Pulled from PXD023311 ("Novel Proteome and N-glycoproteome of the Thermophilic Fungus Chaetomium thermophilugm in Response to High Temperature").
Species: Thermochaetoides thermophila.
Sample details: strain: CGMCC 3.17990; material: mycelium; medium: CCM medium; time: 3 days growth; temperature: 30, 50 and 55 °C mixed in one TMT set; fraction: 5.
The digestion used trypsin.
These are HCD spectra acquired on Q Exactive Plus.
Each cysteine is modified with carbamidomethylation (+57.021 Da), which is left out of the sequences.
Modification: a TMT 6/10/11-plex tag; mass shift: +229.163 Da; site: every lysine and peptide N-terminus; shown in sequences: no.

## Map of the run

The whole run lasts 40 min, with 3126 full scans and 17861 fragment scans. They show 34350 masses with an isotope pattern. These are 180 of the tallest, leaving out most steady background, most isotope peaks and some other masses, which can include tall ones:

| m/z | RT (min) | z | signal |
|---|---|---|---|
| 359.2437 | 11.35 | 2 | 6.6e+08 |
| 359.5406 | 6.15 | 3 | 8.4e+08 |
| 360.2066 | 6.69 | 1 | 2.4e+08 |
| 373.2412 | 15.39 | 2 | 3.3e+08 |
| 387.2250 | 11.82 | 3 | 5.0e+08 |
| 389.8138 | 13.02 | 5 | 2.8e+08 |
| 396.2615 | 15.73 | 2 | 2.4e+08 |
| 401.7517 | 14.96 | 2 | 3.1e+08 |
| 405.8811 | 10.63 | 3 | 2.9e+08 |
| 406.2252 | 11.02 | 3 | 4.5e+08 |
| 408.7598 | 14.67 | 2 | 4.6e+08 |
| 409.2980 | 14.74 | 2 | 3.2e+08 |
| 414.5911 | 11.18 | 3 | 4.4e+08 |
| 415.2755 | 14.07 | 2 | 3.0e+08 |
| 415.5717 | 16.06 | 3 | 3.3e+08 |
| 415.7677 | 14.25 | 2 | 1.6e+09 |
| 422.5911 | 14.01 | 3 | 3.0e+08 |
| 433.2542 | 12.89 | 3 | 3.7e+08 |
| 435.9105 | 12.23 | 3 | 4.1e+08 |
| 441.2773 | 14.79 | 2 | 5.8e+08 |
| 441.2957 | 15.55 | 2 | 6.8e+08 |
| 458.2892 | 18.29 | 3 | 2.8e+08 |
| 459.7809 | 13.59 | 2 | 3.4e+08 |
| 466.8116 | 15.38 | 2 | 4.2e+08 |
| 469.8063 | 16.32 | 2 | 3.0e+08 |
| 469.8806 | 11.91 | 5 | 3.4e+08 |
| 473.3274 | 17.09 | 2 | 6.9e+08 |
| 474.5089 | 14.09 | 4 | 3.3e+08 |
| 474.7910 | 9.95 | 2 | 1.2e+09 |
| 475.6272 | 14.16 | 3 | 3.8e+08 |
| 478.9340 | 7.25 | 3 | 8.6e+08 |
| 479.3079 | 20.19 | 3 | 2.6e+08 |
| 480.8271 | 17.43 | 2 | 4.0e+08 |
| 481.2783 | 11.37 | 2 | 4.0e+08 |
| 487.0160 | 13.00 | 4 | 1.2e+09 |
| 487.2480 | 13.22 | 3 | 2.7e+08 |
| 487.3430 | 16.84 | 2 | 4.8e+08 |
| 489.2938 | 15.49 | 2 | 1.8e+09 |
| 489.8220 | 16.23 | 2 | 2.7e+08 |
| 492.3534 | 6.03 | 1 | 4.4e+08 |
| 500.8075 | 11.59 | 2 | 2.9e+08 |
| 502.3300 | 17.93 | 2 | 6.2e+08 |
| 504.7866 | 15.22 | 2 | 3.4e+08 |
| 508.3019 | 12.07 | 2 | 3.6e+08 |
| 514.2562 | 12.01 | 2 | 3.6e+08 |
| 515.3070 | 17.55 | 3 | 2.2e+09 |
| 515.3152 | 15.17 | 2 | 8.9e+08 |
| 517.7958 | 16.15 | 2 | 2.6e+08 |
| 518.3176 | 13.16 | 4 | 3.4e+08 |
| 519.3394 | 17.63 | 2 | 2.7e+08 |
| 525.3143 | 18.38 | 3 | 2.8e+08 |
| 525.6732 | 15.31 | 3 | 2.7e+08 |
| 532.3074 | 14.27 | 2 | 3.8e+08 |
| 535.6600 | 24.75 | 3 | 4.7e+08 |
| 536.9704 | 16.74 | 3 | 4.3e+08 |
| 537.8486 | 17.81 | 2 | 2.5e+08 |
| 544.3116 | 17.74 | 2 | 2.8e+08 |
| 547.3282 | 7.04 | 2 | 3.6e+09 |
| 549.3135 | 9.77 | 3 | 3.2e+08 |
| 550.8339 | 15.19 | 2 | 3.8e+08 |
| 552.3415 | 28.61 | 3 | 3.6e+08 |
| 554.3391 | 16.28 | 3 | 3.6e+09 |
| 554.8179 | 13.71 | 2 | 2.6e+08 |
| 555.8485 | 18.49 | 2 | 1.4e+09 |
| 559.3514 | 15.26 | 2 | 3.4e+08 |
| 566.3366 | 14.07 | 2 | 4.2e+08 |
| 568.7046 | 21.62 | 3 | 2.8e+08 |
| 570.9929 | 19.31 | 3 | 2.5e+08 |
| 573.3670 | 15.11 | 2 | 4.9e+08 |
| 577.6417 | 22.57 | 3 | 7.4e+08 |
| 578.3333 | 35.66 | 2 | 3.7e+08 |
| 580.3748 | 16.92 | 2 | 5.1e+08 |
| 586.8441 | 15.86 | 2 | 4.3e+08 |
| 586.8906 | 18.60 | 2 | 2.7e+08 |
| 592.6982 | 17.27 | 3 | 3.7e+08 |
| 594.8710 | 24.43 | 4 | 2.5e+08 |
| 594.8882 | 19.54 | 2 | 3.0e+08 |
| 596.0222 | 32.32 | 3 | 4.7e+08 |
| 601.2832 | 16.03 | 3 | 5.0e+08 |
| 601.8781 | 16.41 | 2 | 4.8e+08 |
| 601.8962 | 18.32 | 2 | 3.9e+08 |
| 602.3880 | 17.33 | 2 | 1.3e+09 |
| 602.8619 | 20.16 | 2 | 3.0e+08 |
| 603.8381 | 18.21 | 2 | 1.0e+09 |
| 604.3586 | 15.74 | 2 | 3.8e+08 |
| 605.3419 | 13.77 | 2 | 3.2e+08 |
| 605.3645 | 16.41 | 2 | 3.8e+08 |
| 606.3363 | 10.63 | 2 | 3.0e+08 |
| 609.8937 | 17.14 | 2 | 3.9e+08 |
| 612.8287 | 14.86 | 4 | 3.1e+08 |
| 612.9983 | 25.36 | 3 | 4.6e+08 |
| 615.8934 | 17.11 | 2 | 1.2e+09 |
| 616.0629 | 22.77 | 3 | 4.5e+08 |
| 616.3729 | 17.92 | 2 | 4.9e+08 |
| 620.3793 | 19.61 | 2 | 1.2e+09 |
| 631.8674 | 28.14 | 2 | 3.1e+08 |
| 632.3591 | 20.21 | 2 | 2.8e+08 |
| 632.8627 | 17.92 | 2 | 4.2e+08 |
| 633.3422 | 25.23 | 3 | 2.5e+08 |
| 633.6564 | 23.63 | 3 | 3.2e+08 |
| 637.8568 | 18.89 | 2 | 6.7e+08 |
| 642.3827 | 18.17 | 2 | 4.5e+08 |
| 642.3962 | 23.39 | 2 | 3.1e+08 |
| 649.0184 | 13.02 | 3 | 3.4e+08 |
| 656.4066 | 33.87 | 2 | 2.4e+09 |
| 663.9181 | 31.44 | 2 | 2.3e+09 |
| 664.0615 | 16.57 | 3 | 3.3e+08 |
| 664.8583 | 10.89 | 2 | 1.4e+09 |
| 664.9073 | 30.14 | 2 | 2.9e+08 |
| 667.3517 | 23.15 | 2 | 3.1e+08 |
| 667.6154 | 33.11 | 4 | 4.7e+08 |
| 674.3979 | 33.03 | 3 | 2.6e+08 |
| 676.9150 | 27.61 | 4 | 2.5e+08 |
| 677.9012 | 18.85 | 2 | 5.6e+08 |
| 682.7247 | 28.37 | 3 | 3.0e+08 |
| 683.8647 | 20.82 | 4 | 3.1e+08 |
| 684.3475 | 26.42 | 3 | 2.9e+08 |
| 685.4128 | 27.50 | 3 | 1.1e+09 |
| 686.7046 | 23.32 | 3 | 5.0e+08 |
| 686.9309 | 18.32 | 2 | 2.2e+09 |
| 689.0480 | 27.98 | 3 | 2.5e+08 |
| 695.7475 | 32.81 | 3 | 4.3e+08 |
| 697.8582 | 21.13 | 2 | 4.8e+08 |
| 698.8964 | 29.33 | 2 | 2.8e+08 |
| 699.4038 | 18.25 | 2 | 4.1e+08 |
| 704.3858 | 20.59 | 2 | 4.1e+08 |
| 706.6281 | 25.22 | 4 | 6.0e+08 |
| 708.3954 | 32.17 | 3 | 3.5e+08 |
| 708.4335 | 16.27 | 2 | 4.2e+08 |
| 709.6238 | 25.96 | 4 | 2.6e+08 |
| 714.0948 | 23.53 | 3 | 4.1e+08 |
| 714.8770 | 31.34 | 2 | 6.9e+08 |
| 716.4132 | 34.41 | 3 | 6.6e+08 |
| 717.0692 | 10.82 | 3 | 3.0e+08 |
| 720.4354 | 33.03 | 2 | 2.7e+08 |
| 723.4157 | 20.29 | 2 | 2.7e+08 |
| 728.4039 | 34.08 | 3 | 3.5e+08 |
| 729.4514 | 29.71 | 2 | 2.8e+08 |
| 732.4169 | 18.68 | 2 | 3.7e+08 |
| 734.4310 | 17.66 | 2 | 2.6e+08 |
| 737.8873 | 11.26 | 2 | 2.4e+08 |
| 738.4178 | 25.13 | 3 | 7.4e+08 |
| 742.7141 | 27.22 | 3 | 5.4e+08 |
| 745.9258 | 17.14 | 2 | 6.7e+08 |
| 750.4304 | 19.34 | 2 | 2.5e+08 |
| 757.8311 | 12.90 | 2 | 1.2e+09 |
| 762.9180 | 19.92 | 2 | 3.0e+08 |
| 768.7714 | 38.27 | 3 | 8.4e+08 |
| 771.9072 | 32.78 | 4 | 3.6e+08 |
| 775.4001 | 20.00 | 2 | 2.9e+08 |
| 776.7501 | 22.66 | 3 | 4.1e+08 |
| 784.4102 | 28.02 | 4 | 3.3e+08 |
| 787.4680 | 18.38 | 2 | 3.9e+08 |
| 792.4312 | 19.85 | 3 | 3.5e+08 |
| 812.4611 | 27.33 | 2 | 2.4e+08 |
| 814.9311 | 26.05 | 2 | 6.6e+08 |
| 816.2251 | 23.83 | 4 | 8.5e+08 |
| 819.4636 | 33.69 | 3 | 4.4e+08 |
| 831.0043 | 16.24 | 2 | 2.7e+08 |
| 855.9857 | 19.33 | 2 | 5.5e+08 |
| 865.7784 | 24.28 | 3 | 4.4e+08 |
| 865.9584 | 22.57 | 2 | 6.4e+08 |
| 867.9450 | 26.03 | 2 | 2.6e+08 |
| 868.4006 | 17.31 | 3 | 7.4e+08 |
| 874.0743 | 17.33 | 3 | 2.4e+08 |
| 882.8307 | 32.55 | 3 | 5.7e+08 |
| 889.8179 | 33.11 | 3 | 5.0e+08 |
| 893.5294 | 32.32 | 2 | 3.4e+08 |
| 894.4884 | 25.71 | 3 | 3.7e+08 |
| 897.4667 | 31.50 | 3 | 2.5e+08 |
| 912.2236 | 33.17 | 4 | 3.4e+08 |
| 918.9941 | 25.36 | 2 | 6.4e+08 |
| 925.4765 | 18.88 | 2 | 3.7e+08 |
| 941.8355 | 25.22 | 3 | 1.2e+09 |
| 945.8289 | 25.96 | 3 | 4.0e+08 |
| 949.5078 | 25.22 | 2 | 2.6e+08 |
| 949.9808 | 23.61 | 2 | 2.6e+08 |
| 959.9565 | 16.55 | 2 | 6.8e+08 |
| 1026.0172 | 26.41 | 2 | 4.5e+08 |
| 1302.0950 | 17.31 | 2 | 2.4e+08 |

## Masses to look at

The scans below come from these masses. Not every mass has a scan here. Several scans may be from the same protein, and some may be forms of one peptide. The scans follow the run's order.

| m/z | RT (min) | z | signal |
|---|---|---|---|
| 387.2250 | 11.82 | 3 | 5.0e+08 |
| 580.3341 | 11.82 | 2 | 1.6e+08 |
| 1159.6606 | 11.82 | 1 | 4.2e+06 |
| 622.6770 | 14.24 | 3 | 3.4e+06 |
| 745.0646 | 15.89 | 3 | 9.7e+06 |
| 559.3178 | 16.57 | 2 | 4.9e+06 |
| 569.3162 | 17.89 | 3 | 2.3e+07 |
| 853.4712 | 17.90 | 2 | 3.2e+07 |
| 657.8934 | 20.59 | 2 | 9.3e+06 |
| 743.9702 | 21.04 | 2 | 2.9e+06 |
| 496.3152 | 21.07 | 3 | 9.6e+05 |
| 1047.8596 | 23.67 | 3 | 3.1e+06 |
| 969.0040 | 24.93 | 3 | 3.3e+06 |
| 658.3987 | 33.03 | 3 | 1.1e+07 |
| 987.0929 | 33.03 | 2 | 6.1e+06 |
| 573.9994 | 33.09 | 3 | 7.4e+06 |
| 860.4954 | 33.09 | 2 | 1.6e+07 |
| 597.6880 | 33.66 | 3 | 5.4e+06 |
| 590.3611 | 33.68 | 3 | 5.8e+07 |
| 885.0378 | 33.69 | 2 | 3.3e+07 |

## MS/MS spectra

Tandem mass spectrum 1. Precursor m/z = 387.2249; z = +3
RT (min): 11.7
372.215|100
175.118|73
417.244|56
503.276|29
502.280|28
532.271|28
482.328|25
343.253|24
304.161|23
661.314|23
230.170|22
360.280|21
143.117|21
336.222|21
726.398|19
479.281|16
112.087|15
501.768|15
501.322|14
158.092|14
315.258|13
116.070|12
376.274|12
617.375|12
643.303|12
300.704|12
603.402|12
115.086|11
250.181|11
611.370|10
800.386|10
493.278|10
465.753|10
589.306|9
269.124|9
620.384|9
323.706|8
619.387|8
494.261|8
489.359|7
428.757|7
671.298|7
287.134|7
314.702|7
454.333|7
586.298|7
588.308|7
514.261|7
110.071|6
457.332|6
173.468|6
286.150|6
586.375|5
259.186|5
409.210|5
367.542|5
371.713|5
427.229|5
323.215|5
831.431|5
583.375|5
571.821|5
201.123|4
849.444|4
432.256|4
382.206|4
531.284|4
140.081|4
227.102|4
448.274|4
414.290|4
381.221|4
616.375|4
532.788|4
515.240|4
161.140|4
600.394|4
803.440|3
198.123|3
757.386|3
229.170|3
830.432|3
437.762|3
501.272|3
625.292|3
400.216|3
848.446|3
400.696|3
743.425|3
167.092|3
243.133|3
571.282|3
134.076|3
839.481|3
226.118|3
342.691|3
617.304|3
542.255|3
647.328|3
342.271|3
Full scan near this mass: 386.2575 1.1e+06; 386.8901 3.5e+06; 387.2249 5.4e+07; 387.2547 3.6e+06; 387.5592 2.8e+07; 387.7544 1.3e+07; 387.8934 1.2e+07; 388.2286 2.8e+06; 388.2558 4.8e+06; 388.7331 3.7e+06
Candidate: LREDLER (0.99)
Fragment assignments: 112.09 (Imm-R-NH3), 158.09 (y1-NH3), 175.12 (y1), 230.17 (intact tag), 243.13 (int(LE)), 250.18 (b2++), 286.15 (y2-H2O), 287.13 (y2-NH3), 304.16 (y2), 314.70 (b3++), 315.26 (a1), 343.25 (b1), 372.22 (b4++), 381.22 (p-H2O+++), 400.22 (y3-NH3), 400.70 (y6-NH3++), 409.21 (y6++), 417.24 (y3), 428.76 (b5++), 482.33 (b2-NH3), 493.28 (b6++), 514.26 (y4-H2O), 515.24 (y4-NH3), 532.27 (y4), 611.37 (b3-NH3), 643.30 (y5-H2O), 661.31 (y5), 726.40 (b4-NH3), 743.43 (b4), 800.39 (y6-NH3), 839.48 (b5-NH3)

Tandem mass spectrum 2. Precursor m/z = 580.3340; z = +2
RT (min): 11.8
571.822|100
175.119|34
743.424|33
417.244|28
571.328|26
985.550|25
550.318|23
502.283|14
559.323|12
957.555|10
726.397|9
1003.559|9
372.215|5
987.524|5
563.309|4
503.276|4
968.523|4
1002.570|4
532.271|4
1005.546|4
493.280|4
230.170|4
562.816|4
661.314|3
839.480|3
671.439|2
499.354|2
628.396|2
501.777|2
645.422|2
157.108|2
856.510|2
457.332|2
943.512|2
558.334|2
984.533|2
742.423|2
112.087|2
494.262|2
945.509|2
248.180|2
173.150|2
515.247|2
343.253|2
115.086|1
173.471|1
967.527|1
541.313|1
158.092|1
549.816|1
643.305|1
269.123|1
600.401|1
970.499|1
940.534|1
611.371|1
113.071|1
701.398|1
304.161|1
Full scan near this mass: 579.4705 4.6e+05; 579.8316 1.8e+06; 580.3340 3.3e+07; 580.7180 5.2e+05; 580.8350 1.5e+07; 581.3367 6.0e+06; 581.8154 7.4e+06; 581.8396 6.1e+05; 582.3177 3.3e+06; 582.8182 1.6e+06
Same neutral mass as scan 1, in a different charge state and at about the same time. Recurring here: scan 1's b4, b4++, b6++, y1, y2, y3, y4 and y5.
Candidate: LREDLER (0.99)
Fragment assignments: 112.09 (Imm-R-NH3), 157.11 (y1-H2O), 158.09 (y1-NH3), 175.12 (y1), 230.17 (intact tag), 304.16 (y2), 343.25 (b1), 372.22 (b4++), 417.24 (y3), 493.28 (b6++), 499.35 (b2), 515.25 (y4-NH3), 532.27 (y4), 571.33 (p-H2O++), 571.82 (p-NH3++), 600.40 (a3), 611.37 (b3-NH3), 628.40 (b3), 643.31 (y5-H2O), 661.31 (y5), 726.40 (b4-NH3), 743.42 (b4), 839.48 (b5-NH3), 856.51 (b5), 957.56 (a6), 968.52 (b6-NH3), 985.55 (b6)

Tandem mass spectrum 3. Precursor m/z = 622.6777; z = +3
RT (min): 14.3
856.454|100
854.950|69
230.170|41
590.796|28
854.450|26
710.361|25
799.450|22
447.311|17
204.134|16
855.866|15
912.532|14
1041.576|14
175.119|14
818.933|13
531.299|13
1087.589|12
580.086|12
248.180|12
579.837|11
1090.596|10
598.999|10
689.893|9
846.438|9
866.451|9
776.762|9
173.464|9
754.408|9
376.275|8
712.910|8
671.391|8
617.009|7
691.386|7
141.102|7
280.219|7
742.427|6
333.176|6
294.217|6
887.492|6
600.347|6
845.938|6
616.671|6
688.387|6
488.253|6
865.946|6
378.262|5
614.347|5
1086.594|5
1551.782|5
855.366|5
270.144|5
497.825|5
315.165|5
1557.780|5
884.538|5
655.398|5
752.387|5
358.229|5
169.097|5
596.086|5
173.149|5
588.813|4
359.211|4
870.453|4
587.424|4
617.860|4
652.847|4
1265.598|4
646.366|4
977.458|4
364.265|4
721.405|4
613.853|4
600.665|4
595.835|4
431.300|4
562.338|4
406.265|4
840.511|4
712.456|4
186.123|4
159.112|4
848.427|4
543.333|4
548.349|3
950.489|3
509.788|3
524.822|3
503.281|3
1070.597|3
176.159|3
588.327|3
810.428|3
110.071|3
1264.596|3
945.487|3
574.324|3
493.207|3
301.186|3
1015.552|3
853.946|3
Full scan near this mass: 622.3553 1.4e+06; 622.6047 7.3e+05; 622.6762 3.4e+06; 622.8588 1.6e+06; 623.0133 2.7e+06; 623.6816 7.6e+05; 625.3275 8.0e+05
Candidate: EESGWKEDKA (0.90)
Fragment assignments: 230.17 (intact tag), 359.21 (b1), 447.31 (y2), 488.25 (b2), 524.82 (y5++), 562.34 (y3), 588.33 (b6++), 616.67 (p-H2O+++), 617.01 (p-NH3+++), 617.86 (y6++), 646.37 (y7++), 652.85 (b7++), 689.89 (y8++), 691.39 (y4), 710.36 (b8++), 754.41 (y9++)

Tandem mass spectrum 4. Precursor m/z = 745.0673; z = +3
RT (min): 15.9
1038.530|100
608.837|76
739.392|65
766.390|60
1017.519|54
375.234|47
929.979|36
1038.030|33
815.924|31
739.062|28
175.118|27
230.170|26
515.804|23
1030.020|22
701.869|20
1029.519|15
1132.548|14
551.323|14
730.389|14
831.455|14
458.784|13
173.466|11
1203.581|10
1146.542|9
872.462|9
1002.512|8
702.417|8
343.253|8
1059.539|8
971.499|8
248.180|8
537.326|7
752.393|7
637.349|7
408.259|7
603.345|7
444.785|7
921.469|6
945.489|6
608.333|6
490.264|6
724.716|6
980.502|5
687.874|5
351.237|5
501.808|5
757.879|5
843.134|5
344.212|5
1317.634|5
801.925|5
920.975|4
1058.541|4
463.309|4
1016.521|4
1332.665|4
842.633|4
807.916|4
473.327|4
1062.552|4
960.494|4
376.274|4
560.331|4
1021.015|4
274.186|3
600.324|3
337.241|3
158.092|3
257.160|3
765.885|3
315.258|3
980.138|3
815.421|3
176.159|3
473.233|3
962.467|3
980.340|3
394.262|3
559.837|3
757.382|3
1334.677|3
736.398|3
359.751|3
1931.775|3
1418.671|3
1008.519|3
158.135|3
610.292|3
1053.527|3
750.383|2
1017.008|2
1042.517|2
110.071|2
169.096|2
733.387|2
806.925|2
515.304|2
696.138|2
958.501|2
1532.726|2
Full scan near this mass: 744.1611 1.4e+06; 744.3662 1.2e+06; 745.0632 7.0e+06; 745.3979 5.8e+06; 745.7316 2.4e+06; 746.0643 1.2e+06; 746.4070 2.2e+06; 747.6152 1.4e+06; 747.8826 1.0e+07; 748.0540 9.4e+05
Candidate: NKNTNADGEEVLDTVR (0.99)
Fragment assignments: 158.09 (y1-NH3), 175.12 (y1), 230.17 (intact tag), 257.16 (y2-NH3), 274.19 (y2), 344.21 (b1), 351.24 (b2++), 375.23 (y3), 408.26 (b3++), 458.78 (b4++), 473.23 (y4-NH3), 490.26 (y4), 515.80 (b5++), 551.32 (b6++), 600.32 (b7-NH3++), 603.35 (y5), 608.84 (b7++), 637.35 (b8++), 701.87 (b9++), 702.42 (y6), 739.06 (p-H2O+++), 739.39 (p-NH3+++), 757.38 (b10-H2O++), 757.88 (b10-NH3++), 766.39 (b10++), 806.93 (b11-H2O++), 815.92 (b11++), 831.46 (y7), 872.46 (b12++), 920.98 (b13-H2O++), 921.47 (b13-NH3++), 929.98 (b13++), 945.49 (y15++), 960.49 (y8), 971.50 (b14-H2O++), 980.50 (b14++), 1017.52 (y9), 1132.55 (y10), 1203.58 (y11), 1317.63 (y12), 1418.67 (y13), 1532.73 (y14)

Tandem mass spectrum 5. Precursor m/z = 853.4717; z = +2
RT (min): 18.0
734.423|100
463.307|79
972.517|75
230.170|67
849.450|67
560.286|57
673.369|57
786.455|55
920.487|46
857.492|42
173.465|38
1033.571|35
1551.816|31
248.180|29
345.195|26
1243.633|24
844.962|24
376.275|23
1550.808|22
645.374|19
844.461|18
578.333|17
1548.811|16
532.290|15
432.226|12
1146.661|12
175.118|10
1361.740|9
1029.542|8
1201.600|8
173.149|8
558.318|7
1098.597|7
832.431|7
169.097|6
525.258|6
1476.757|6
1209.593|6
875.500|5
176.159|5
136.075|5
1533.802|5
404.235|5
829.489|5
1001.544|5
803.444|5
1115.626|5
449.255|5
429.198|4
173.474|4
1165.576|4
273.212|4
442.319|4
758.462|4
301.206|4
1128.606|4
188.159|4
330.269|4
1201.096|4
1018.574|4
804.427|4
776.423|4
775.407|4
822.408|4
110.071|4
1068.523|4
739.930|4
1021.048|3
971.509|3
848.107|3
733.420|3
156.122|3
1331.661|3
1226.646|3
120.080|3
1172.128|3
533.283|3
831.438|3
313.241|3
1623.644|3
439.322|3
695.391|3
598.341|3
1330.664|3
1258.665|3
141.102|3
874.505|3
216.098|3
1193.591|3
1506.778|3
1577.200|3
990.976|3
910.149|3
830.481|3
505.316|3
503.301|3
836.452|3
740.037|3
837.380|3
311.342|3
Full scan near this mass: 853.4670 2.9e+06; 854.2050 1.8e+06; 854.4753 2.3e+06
Candidate: DSQILAN[Deamidated]GVDSK (0.99)
Fragment assignments: 216.10 (int(SQ)), 230.17 (intact tag), 345.20 (b1), 376.28 (y1), 404.24 (a2), 432.23 (b2), 463.31 (y2), 532.29 (a3), 560.29 (b3), 578.33 (y3), 645.37 (a4), 673.37 (b4), 734.42 (y5), 758.46 (a5), 786.46 (b5), 831.44 (y6-H2O), 844.46 (p-H2O++), 844.96 (p-NH3++), 849.45 (y6), 857.49 (b6), 920.49 (y7), 972.52 (b7), 1001.54 (a8), 1029.54 (b8), 1033.57 (y8), 1128.61 (b9), 1146.66 (y9), 1243.63 (b10), 1330.66 (b11), 1331.66 (b11 iso1), 1361.74 (y11)

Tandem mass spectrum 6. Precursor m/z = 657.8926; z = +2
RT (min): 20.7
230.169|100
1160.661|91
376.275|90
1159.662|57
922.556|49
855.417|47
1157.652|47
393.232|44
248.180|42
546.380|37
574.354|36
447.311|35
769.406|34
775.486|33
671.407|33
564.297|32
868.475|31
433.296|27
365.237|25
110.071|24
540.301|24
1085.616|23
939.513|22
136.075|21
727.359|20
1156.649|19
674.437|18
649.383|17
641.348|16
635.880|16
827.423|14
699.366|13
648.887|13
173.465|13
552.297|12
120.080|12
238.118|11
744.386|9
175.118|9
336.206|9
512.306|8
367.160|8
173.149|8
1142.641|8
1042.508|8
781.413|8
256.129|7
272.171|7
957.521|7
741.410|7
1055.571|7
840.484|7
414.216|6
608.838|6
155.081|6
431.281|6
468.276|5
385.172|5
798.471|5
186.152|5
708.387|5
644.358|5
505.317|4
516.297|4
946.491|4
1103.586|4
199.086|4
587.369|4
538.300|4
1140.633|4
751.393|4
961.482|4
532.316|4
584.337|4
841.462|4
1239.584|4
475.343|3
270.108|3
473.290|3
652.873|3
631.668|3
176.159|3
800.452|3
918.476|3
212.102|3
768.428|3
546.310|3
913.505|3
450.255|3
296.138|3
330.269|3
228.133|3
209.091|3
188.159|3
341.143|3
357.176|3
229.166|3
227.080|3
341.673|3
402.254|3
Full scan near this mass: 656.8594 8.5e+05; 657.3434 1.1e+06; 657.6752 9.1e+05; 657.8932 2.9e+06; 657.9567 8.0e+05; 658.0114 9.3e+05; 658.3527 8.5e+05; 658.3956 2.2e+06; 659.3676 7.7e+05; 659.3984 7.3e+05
Candidate: YFTQVAK (0.99)
Fragment assignments: 120.08 (Imm-F), 136.08 (Imm-Y), 230.17 (intact tag), 365.24 (a1), 376.28 (y1), 393.23 (b1), 447.31 (y2), 512.31 (a2), 540.30 (b2), 546.38 (y3), 641.35 (b3), 648.89 (p-H2O++), 649.38 (p-NH3++), 674.44 (y4), 741.41 (a4), 751.39 (b4-H2O), 769.41 (b4), 775.49 (y5), 840.48 (a5), 868.48 (b5), 922.56 (y6), 939.51 (b6)

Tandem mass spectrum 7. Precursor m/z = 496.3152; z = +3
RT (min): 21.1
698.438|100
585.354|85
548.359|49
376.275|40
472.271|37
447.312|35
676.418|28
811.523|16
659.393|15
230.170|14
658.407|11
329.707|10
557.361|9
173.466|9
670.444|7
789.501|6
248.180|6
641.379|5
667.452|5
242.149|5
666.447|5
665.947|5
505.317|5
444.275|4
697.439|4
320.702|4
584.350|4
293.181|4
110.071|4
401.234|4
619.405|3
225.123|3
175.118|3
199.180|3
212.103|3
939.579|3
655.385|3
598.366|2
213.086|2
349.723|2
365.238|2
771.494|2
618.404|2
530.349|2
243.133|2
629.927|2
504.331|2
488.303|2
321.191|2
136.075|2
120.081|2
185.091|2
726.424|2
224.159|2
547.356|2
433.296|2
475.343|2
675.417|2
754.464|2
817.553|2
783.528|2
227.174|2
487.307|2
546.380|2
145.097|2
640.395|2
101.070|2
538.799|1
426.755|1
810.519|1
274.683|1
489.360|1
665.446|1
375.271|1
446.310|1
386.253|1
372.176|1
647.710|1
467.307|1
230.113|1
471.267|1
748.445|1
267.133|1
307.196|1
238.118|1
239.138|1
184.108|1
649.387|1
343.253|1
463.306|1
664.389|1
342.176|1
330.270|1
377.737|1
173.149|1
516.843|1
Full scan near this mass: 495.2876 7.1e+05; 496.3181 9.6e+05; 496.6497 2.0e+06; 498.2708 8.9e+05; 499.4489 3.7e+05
Candidate: GNALLIQTAK (0.99)
Fragment assignments: 101.07 (Imm-Q), 199.18 (int(LL-CO)), 212.10 (int(QT-H2O)), 224.16 (y2++), 227.17 (int(LL)), 230.11 (int(QT)), 230.17 (intact tag), 242.15 (int(IQ)), 274.68 (y3++), 329.71 (y4-H2O++), 376.28 (y1), 386.25 (y5-H2O++), 401.23 (b2), 444.28 (a3), 447.31 (y2), 472.27 (b3), 530.35 (y3-H2O), 548.36 (y3), 557.36 (a4), 585.35 (b4), 658.41 (y4-H2O), 659.39 (y4-NH3), 670.44 (a5), 676.42 (y4), 698.44 (b5), 771.49 (y5-H2O), 783.53 (a6), 789.50 (y5), 811.52 (b6), 939.58 (b7)

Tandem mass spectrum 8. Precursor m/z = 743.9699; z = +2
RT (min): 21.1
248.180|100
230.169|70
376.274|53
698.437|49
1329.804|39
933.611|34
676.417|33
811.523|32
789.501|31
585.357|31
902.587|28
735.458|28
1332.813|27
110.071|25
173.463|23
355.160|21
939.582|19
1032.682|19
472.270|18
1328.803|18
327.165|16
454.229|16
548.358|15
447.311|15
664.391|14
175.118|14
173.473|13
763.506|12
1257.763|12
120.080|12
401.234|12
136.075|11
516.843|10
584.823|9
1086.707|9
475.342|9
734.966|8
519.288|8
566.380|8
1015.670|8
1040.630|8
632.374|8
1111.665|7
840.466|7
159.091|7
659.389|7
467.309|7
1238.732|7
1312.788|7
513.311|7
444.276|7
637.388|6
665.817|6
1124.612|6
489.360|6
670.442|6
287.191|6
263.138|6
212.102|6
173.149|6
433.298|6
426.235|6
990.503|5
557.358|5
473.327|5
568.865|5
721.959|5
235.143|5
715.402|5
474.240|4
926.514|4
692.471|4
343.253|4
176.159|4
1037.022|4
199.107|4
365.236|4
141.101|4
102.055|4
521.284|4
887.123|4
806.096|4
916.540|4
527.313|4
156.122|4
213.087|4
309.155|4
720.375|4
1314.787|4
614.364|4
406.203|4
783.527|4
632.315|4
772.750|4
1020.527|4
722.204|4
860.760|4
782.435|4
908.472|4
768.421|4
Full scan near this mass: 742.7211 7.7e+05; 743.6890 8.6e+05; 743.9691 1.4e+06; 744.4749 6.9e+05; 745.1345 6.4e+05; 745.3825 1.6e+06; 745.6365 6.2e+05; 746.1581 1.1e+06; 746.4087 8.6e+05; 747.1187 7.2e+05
The same neutral mass as scan 7, in a different charge state and at about the same time. Recurring here: scan 7's b5, b6, b7, y1, y2, y3, y4 and y5.
Candidate: GNALLIQTAK (0.99)
Fragment assignments: 230.17 (intact tag), 287.19 (b1), 376.27 (y1), 401.23 (b2), 444.28 (a3), 447.31 (y2), 472.27 (b3), 548.36 (y3), 557.36 (a4), 585.36 (b4), 659.39 (y4-NH3), 670.44 (a5), 676.42 (y4), 698.44 (b5), 734.97 (p-H2O++), 735.46 (p-NH3++), 783.53 (a6), 789.50 (y5), 811.52 (b6), 902.59 (y6), 939.58 (b7), 1015.67 (y7), 1040.63 (b8), 1086.71 (y8), 1111.67 (b9)

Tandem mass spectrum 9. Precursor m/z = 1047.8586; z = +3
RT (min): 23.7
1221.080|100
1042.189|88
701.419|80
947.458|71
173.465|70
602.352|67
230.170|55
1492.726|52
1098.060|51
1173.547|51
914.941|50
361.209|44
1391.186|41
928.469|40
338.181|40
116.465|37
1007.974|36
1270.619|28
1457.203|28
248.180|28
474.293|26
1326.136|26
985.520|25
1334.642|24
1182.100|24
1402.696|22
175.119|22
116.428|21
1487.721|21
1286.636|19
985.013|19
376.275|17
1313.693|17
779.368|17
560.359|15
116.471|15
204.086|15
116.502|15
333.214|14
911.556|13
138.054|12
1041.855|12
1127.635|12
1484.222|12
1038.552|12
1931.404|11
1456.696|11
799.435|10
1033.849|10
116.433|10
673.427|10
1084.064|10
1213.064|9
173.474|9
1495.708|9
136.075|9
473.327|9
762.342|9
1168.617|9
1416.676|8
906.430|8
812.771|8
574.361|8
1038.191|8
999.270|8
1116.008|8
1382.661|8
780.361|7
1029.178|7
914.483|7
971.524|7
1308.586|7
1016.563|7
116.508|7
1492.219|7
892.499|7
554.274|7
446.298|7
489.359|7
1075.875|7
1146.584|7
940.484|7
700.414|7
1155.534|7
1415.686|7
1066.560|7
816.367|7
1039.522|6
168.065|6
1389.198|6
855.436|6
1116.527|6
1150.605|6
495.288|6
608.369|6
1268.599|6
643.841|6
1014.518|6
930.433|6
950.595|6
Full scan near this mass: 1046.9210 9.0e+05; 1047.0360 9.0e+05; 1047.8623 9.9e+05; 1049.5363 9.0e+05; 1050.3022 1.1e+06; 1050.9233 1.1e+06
Candidate: MIQVPLSEGEQREELPEPAPSQEYR (0.99)
Fragment assignments: 136.08 (Imm-Y), 175.12 (y1), 230.17 (intact tag), 333.21 (a1), 338.18 (y2), 361.21 (b1), 446.30 (a2), 474.29 (b2), 574.36 (a3), 602.35 (b3), 673.43 (a4), 701.42 (b4), 762.34 (y6-NH3), 779.37 (y6), 799.44 (b12++), 855.44 (b13-NH3++), 906.43 (y15-NH3++), 911.56 (b6), 914.94 (y15++), 928.47 (b14++), 930.43 (y8-NH3), 947.46 (y8), 985.01 (b15++), 985.52 (b15++ iso1), 1007.97 (y17++), 1041.86 (p-H2O+++), 1042.19 (p-NH3+++), 1098.06 (b17++), 1116.01 (y19++), 1127.64 (b8), 1146.58 (b18++), 1155.53 (y10-H2O), 1173.55 (y10), 1182.10 (b19++), 1221.08 (y21++), 1270.62 (y22++), 1286.64 (y11), 1313.69 (b10), 1326.14 (y23-NH3++), 1334.64 (y23++), 1382.66 (y24-NH3++), 1391.19 (y24++), 1402.70 (b23++), 1415.69 (y12), 1484.22 (b24++)

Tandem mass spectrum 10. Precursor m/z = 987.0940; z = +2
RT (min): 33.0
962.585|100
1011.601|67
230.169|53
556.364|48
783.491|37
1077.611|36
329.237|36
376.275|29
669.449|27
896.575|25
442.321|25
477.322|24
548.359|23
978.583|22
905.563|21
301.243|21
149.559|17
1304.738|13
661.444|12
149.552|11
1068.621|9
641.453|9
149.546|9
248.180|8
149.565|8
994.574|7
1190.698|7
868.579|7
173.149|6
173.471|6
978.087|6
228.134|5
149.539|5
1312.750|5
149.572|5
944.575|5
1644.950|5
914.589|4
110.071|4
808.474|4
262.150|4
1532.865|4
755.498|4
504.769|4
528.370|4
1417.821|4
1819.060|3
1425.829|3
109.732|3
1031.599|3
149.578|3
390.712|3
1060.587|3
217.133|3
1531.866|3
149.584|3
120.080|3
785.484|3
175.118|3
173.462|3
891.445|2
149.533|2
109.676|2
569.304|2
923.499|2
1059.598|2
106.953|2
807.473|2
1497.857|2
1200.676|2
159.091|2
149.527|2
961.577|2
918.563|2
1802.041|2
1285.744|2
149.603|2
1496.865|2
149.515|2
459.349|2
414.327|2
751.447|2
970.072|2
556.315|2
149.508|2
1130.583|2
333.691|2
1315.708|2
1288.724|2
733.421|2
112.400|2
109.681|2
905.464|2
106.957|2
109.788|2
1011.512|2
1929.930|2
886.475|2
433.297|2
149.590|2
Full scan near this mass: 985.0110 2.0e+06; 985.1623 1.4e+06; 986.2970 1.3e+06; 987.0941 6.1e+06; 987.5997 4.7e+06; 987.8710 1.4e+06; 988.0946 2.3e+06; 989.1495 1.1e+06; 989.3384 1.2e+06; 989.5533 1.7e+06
Candidate: VLNINLN[Deamidated]GPFLATK (0.99)
Fragment assignments: 120.08 (Imm-F), 228.13 (int(LN)), 230.17 (intact tag), 301.24 (a1), 329.24 (b1), 376.28 (y1), 414.33 (a2), 442.32 (b2), 477.32 (y2), 528.37 (a3), 548.36 (y3), 556.36 (b3), 641.45 (a4), 661.44 (y4), 669.45 (b4), 755.50 (a5), 783.49 (b5), 868.58 (a6), 896.58 (b6), 905.56 (y6), 944.58 (y7-H2O), 962.59 (y7), 978.09 (p-H2O++), 978.58 (p-NH3++), 994.57 (b7-NH3), 1011.60 (b7), 1059.60 (y8-H2O), 1060.59 (y8-NH3), 1068.62 (b8), 1077.61 (y8), 1190.70 (y9), 1304.74 (y10), 1312.75 (b10), 1417.82 (y11), 1425.83 (b11), 1496.87 (b12), 1497.86 (b12 iso1), 1531.87 (y12), 1532.87 (y12 iso1), 1644.95 (y13)

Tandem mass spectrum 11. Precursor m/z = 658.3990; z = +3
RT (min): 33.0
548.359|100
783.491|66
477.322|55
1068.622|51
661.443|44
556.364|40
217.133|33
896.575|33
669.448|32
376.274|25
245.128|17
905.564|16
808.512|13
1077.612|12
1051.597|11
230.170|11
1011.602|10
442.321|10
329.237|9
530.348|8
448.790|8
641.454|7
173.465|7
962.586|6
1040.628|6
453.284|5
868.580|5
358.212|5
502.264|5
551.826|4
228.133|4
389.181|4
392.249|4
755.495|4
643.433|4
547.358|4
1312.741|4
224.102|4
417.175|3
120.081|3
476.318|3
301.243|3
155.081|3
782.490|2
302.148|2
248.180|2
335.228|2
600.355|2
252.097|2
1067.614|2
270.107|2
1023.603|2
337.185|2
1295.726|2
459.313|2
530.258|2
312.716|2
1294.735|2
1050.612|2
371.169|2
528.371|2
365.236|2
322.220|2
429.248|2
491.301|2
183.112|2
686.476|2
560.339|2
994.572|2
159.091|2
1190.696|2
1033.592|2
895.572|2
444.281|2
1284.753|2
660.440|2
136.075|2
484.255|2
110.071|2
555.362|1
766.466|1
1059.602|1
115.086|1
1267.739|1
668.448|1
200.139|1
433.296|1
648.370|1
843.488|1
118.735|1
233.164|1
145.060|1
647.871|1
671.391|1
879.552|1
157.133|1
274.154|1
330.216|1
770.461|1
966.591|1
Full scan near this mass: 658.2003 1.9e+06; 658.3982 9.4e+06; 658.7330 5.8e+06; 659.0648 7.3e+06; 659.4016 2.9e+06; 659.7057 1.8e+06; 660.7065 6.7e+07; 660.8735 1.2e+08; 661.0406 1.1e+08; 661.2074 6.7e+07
Same neutral mass as scan 10, at another charge and at about the same time. The peaks in common include that scan's y1, y2, y3, y4, y6, y7, y8 and y9.
Candidate: VLNINLN[Deamidated]GPFLATK (0.99)
Fragment assignments: 120.08 (Imm-F), 155.08 (int(GP)), 200.14 (int(LN-CO)), 217.13 (int(PF-CO)), 228.13 (int(LN)), 230.17 (intact tag), 245.13 (int(PF)), 270.11 (int(N[Deamidated]GP)), 301.24 (a1), 302.15 (int(GPF)), 322.22 (y4-H2O++), 329.24 (b1), 358.21 (int(PFL)), 376.27 (y1), 417.18 (int(N[Deamidated]GPF)), 429.25 (int(PFLA)), 442.32 (b2), 444.28 (y6-H2O++), 453.28 (y6++), 459.31 (y2-H2O), 477.32 (y2), 528.37 (a3), 530.35 (y3-H2O), 548.36 (y3), 556.36 (b3), 641.45 (a4), 643.43 (y4-H2O), 661.44 (y4), 669.45 (b4), 755.50 (a5), 766.47 (b5-NH3), 783.49 (b5), 808.51 (y5), 868.58 (a6), 879.55 (b6-NH3), 896.58 (b6), 905.56 (y6), 962.59 (y7), 994.57 (b7-NH3), 1011.60 (b7), 1040.63 (a8), 1050.61 (b8-H2O), 1051.60 (b8-NH3), 1059.60 (y8-H2O), 1068.62 (b8), 1077.61 (y8), 1190.70 (y9), 1284.75 (a10), 1294.74 (b10-H2O), 1295.73 (b10-NH3), 1312.74 (b10)

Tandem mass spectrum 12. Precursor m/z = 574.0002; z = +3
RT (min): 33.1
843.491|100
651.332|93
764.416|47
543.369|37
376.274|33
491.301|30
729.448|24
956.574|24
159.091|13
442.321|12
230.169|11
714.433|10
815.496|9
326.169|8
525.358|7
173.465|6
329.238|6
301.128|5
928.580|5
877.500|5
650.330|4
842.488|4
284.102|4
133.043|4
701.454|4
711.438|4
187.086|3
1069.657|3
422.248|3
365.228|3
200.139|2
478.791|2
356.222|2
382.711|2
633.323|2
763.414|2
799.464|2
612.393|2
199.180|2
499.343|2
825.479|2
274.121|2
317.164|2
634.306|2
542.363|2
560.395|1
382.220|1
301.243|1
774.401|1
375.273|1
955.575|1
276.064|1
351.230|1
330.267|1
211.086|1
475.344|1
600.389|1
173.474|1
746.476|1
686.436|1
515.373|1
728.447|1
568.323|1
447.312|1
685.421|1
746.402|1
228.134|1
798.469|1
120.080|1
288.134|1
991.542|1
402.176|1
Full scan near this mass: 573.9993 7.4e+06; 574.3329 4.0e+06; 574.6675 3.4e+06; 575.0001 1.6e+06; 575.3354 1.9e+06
Candidate: VLTWNILCDK (0.99)
Fragment assignments: 133.04 (Imm-C(cam)), 159.09 (Imm-W), 200.14 (int(NI-CO)), 228.13 (int(NI)), 230.17 (intact tag), 274.12 (int(LC)), 276.06 (int(CD)), 288.13 (int(TW)), 301.13 (int(WN)), 301.24 (a1), 317.16 (y3-H2O++), 326.17 (y3++), 329.24 (b1), 376.27 (y1), 382.71 (y4++), 402.18 (int(TWN)), 442.32 (b2), 491.30 (y2), 515.37 (a3), 525.36 (b3-H2O), 543.37 (b3), 568.32 (p-NH3+++), 633.32 (y3-H2O), 634.31 (y3-NH3), 651.33 (y3), 701.45 (a4), 711.44 (b4-H2O), 729.45 (b4), 746.40 (y4-H2O), 764.42 (y4), 815.50 (a5), 825.48 (b5-H2O), 843.49 (b5), 877.50 (y5), 928.58 (a6), 956.57 (b6), 991.54 (y6), 1069.66 (b7)

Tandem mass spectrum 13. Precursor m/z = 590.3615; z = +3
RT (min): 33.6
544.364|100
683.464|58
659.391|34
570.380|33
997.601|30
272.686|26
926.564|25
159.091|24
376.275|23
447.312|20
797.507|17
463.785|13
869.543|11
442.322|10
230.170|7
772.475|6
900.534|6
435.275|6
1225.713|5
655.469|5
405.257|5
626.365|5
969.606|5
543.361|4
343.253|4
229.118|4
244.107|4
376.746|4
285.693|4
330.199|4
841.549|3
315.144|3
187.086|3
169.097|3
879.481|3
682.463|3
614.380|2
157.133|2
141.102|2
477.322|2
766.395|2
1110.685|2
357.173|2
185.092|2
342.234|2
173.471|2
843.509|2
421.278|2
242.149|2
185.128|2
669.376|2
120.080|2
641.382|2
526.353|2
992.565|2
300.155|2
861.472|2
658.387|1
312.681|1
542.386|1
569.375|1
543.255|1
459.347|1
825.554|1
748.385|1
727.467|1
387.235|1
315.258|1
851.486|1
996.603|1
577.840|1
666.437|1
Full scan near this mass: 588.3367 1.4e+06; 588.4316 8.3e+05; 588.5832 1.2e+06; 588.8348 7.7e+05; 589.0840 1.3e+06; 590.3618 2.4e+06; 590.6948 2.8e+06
Candidate: LVQLWGAIDPAK (0.99)
Fragment assignments: 141.10 (int(PA-CO)), 157.13 (int(AI-CO)), 159.09 (Imm-W), 169.10 (int(PA)), 185.13 (int(AI)), 229.12 (int(ID)), 230.17 (intact tag), 242.15 (int(QL)), 244.11 (int(WG)), 272.69 (y3++), 300.16 (int(AID)), 315.14 (int(WGA)), 315.26 (a1), 330.20 (y4++), 343.25 (b1), 357.17 (int(GAID)), 376.28 (y1), 442.32 (b2), 447.31 (y2), 526.35 (y3-H2O), 542.39 (a3), 544.36 (y3), 570.38 (b3), 641.38 (y4-H2O), 655.47 (a4), 659.39 (y4), 666.44 (b4-NH3), 683.46 (b4), 772.48 (y5), 841.55 (a5), 843.51 (y6), 869.54 (b5), 900.53 (y7), 926.56 (b6), 969.61 (a7), 997.60 (b7), 1110.69 (b8), 1225.71 (b9)

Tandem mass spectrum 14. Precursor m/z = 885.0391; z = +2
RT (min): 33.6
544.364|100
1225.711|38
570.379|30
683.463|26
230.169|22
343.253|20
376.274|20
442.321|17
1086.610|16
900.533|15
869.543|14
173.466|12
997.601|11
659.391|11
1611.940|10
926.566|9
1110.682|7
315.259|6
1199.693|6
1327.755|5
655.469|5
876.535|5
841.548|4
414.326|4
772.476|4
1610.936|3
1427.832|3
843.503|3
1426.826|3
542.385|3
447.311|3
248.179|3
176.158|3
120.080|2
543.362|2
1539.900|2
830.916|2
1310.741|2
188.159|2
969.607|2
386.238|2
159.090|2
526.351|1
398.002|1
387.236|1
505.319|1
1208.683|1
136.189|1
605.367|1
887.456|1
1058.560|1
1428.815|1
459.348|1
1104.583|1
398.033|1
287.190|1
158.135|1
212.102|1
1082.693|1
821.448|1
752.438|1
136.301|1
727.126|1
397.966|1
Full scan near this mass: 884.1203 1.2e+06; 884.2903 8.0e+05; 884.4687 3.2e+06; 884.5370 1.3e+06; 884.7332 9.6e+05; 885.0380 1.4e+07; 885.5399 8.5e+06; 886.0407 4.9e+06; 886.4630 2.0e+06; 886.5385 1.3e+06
The same neutral mass as scan 13, in a different charge state and at about the same time. Shared peaks include that scan's b8, b9, y1, y2, y3, y4, y5 and y7.
Candidate: LVQLWGAIDPAK (0.99)
Fragment assignments: 159.09 (Imm-W), 230.17 (intact tag), 315.26 (a1), 343.25 (b1), 376.27 (y1), 414.33 (a2), 442.32 (b2), 447.31 (y2), 526.35 (y3-H2O), 542.39 (a3), 544.36 (y3), 570.38 (b3), 655.47 (a4), 659.39 (y4), 683.46 (b4), 772.48 (y5), 841.55 (a5), 869.54 (b5), 900.53 (y7), 926.57 (b6), 969.61 (a7), 997.60 (b7), 1082.69 (a8), 1086.61 (y8), 1110.68 (b8), 1199.69 (y9), 1208.68 (b9-NH3), 1225.71 (b9), 1327.76 (y10), 1426.83 (y11), 1427.83 (y11 iso1)

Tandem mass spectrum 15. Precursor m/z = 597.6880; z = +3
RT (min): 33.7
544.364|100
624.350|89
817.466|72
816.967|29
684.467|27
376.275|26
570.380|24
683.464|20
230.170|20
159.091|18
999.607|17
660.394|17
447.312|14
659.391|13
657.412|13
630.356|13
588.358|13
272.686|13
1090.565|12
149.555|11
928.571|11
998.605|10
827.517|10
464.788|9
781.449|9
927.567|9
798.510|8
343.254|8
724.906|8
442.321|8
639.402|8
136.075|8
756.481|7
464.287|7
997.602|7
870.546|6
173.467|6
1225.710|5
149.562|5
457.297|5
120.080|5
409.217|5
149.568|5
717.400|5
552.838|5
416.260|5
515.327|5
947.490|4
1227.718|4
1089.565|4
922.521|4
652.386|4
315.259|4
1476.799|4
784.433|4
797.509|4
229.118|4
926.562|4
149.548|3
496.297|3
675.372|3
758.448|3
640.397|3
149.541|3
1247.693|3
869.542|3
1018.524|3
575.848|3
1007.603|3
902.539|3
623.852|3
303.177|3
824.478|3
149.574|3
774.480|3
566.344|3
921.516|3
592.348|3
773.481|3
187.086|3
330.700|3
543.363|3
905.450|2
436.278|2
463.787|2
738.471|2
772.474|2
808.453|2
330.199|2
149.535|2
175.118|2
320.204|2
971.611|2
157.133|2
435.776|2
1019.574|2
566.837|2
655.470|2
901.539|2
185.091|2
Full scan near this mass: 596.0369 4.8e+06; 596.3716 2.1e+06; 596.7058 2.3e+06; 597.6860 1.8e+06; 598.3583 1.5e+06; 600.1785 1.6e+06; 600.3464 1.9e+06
Candidate: no peptide assigned

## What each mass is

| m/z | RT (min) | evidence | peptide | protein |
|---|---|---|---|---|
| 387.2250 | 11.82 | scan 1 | LREDLER | Putative ribosomal protein (G0S6J7) |
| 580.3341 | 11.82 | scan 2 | LREDLER | Putative ribosomal protein (G0S6J7) |
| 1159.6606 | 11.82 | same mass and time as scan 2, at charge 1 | LREDLER | Putative ribosomal protein (G0S6J7) |
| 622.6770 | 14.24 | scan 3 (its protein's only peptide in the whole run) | EESGWKEDKA | NmrA-like domain-containing protein (G0S363) (rests on one peptide) |
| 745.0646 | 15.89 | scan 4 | NKNTNADGEEVLDTVR | Uncharacterized protein (G0SEX8) |
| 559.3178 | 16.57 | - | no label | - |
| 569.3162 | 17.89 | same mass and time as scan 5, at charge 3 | DSQILAN[Deamidated]GVDSK | Putative ribosomal protein (G0S6J7) |
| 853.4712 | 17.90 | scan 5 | DSQILAN[Deamidated]GVDSK | Putative ribosomal protein (G0S6J7) |
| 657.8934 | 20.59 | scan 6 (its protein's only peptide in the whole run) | YFTQVAK | cystathionine gamma-lyase (G0SF78) (rests on one peptide) |
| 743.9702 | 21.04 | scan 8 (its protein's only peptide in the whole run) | GNALLIQTAK | Mitochondrial thiamine pyrophosphate carrier 1 (G0RY25) (rests on one peptide) |
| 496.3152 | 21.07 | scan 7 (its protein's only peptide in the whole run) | GNALLIQTAK | Mitochondrial thiamine pyrophosphate carrier 1 (G0RY25) (rests on one peptide) |
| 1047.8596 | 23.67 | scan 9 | MIQVPLSEGEQREELPEPAPSQEYR | CCR4-Not complex 3'-5'-exoribonuclease subunit Ccr4 (G0SH31) |
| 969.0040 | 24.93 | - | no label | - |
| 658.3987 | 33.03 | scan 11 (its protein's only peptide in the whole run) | VLNINLN[Deamidated]GPFLATK | Short chain dehydrogenase-like protein (G0S1U4) (rests on one peptide) |
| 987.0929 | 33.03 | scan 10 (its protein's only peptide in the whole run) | VLNINLN[Deamidated]GPFLATK | Short chain dehydrogenase-like protein (G0S1U4) (rests on one peptide) |
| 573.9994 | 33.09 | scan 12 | VLTWNILCDK | CCR4-Not complex 3'-5'-exoribonuclease subunit Ccr4 (G0SH31) |
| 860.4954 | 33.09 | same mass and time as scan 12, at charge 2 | VLTWNILCDK | CCR4-Not complex 3'-5'-exoribonuclease subunit Ccr4 (G0SH31) |
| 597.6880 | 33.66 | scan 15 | no label | - |
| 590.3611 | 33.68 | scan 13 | LVQLWGAIDPAK | Uncharacterized protein (G0SEX8) |
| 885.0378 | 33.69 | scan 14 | LVQLWGAIDPAK | Uncharacterized protein (G0SEX8) |

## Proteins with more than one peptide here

- Scans 1, 2 and 5: 2 peptides of Putative ribosomal protein (CTHT_0026460, G0S6J7, Chaetomium thermophilum). These scans cover residues 97-115 of its 156 residues.
- Scans 4, 13 and 14: 2 peptides of Uncharacterized protein (CTHT_0060070, G0SEX8, Chaetomium thermophilum). These scans cover residues 219-234 and 284-295 of its 339 residues.
- Scans 9 and 12: 2 peptides of CCR4-Not complex 3'-5'-exoribonuclease subunit Ccr4 (CTHT_0068500, G0SH31, Chaetomium thermophilum). These scans cover residues 434-443 and 632-656 of its 839 residues.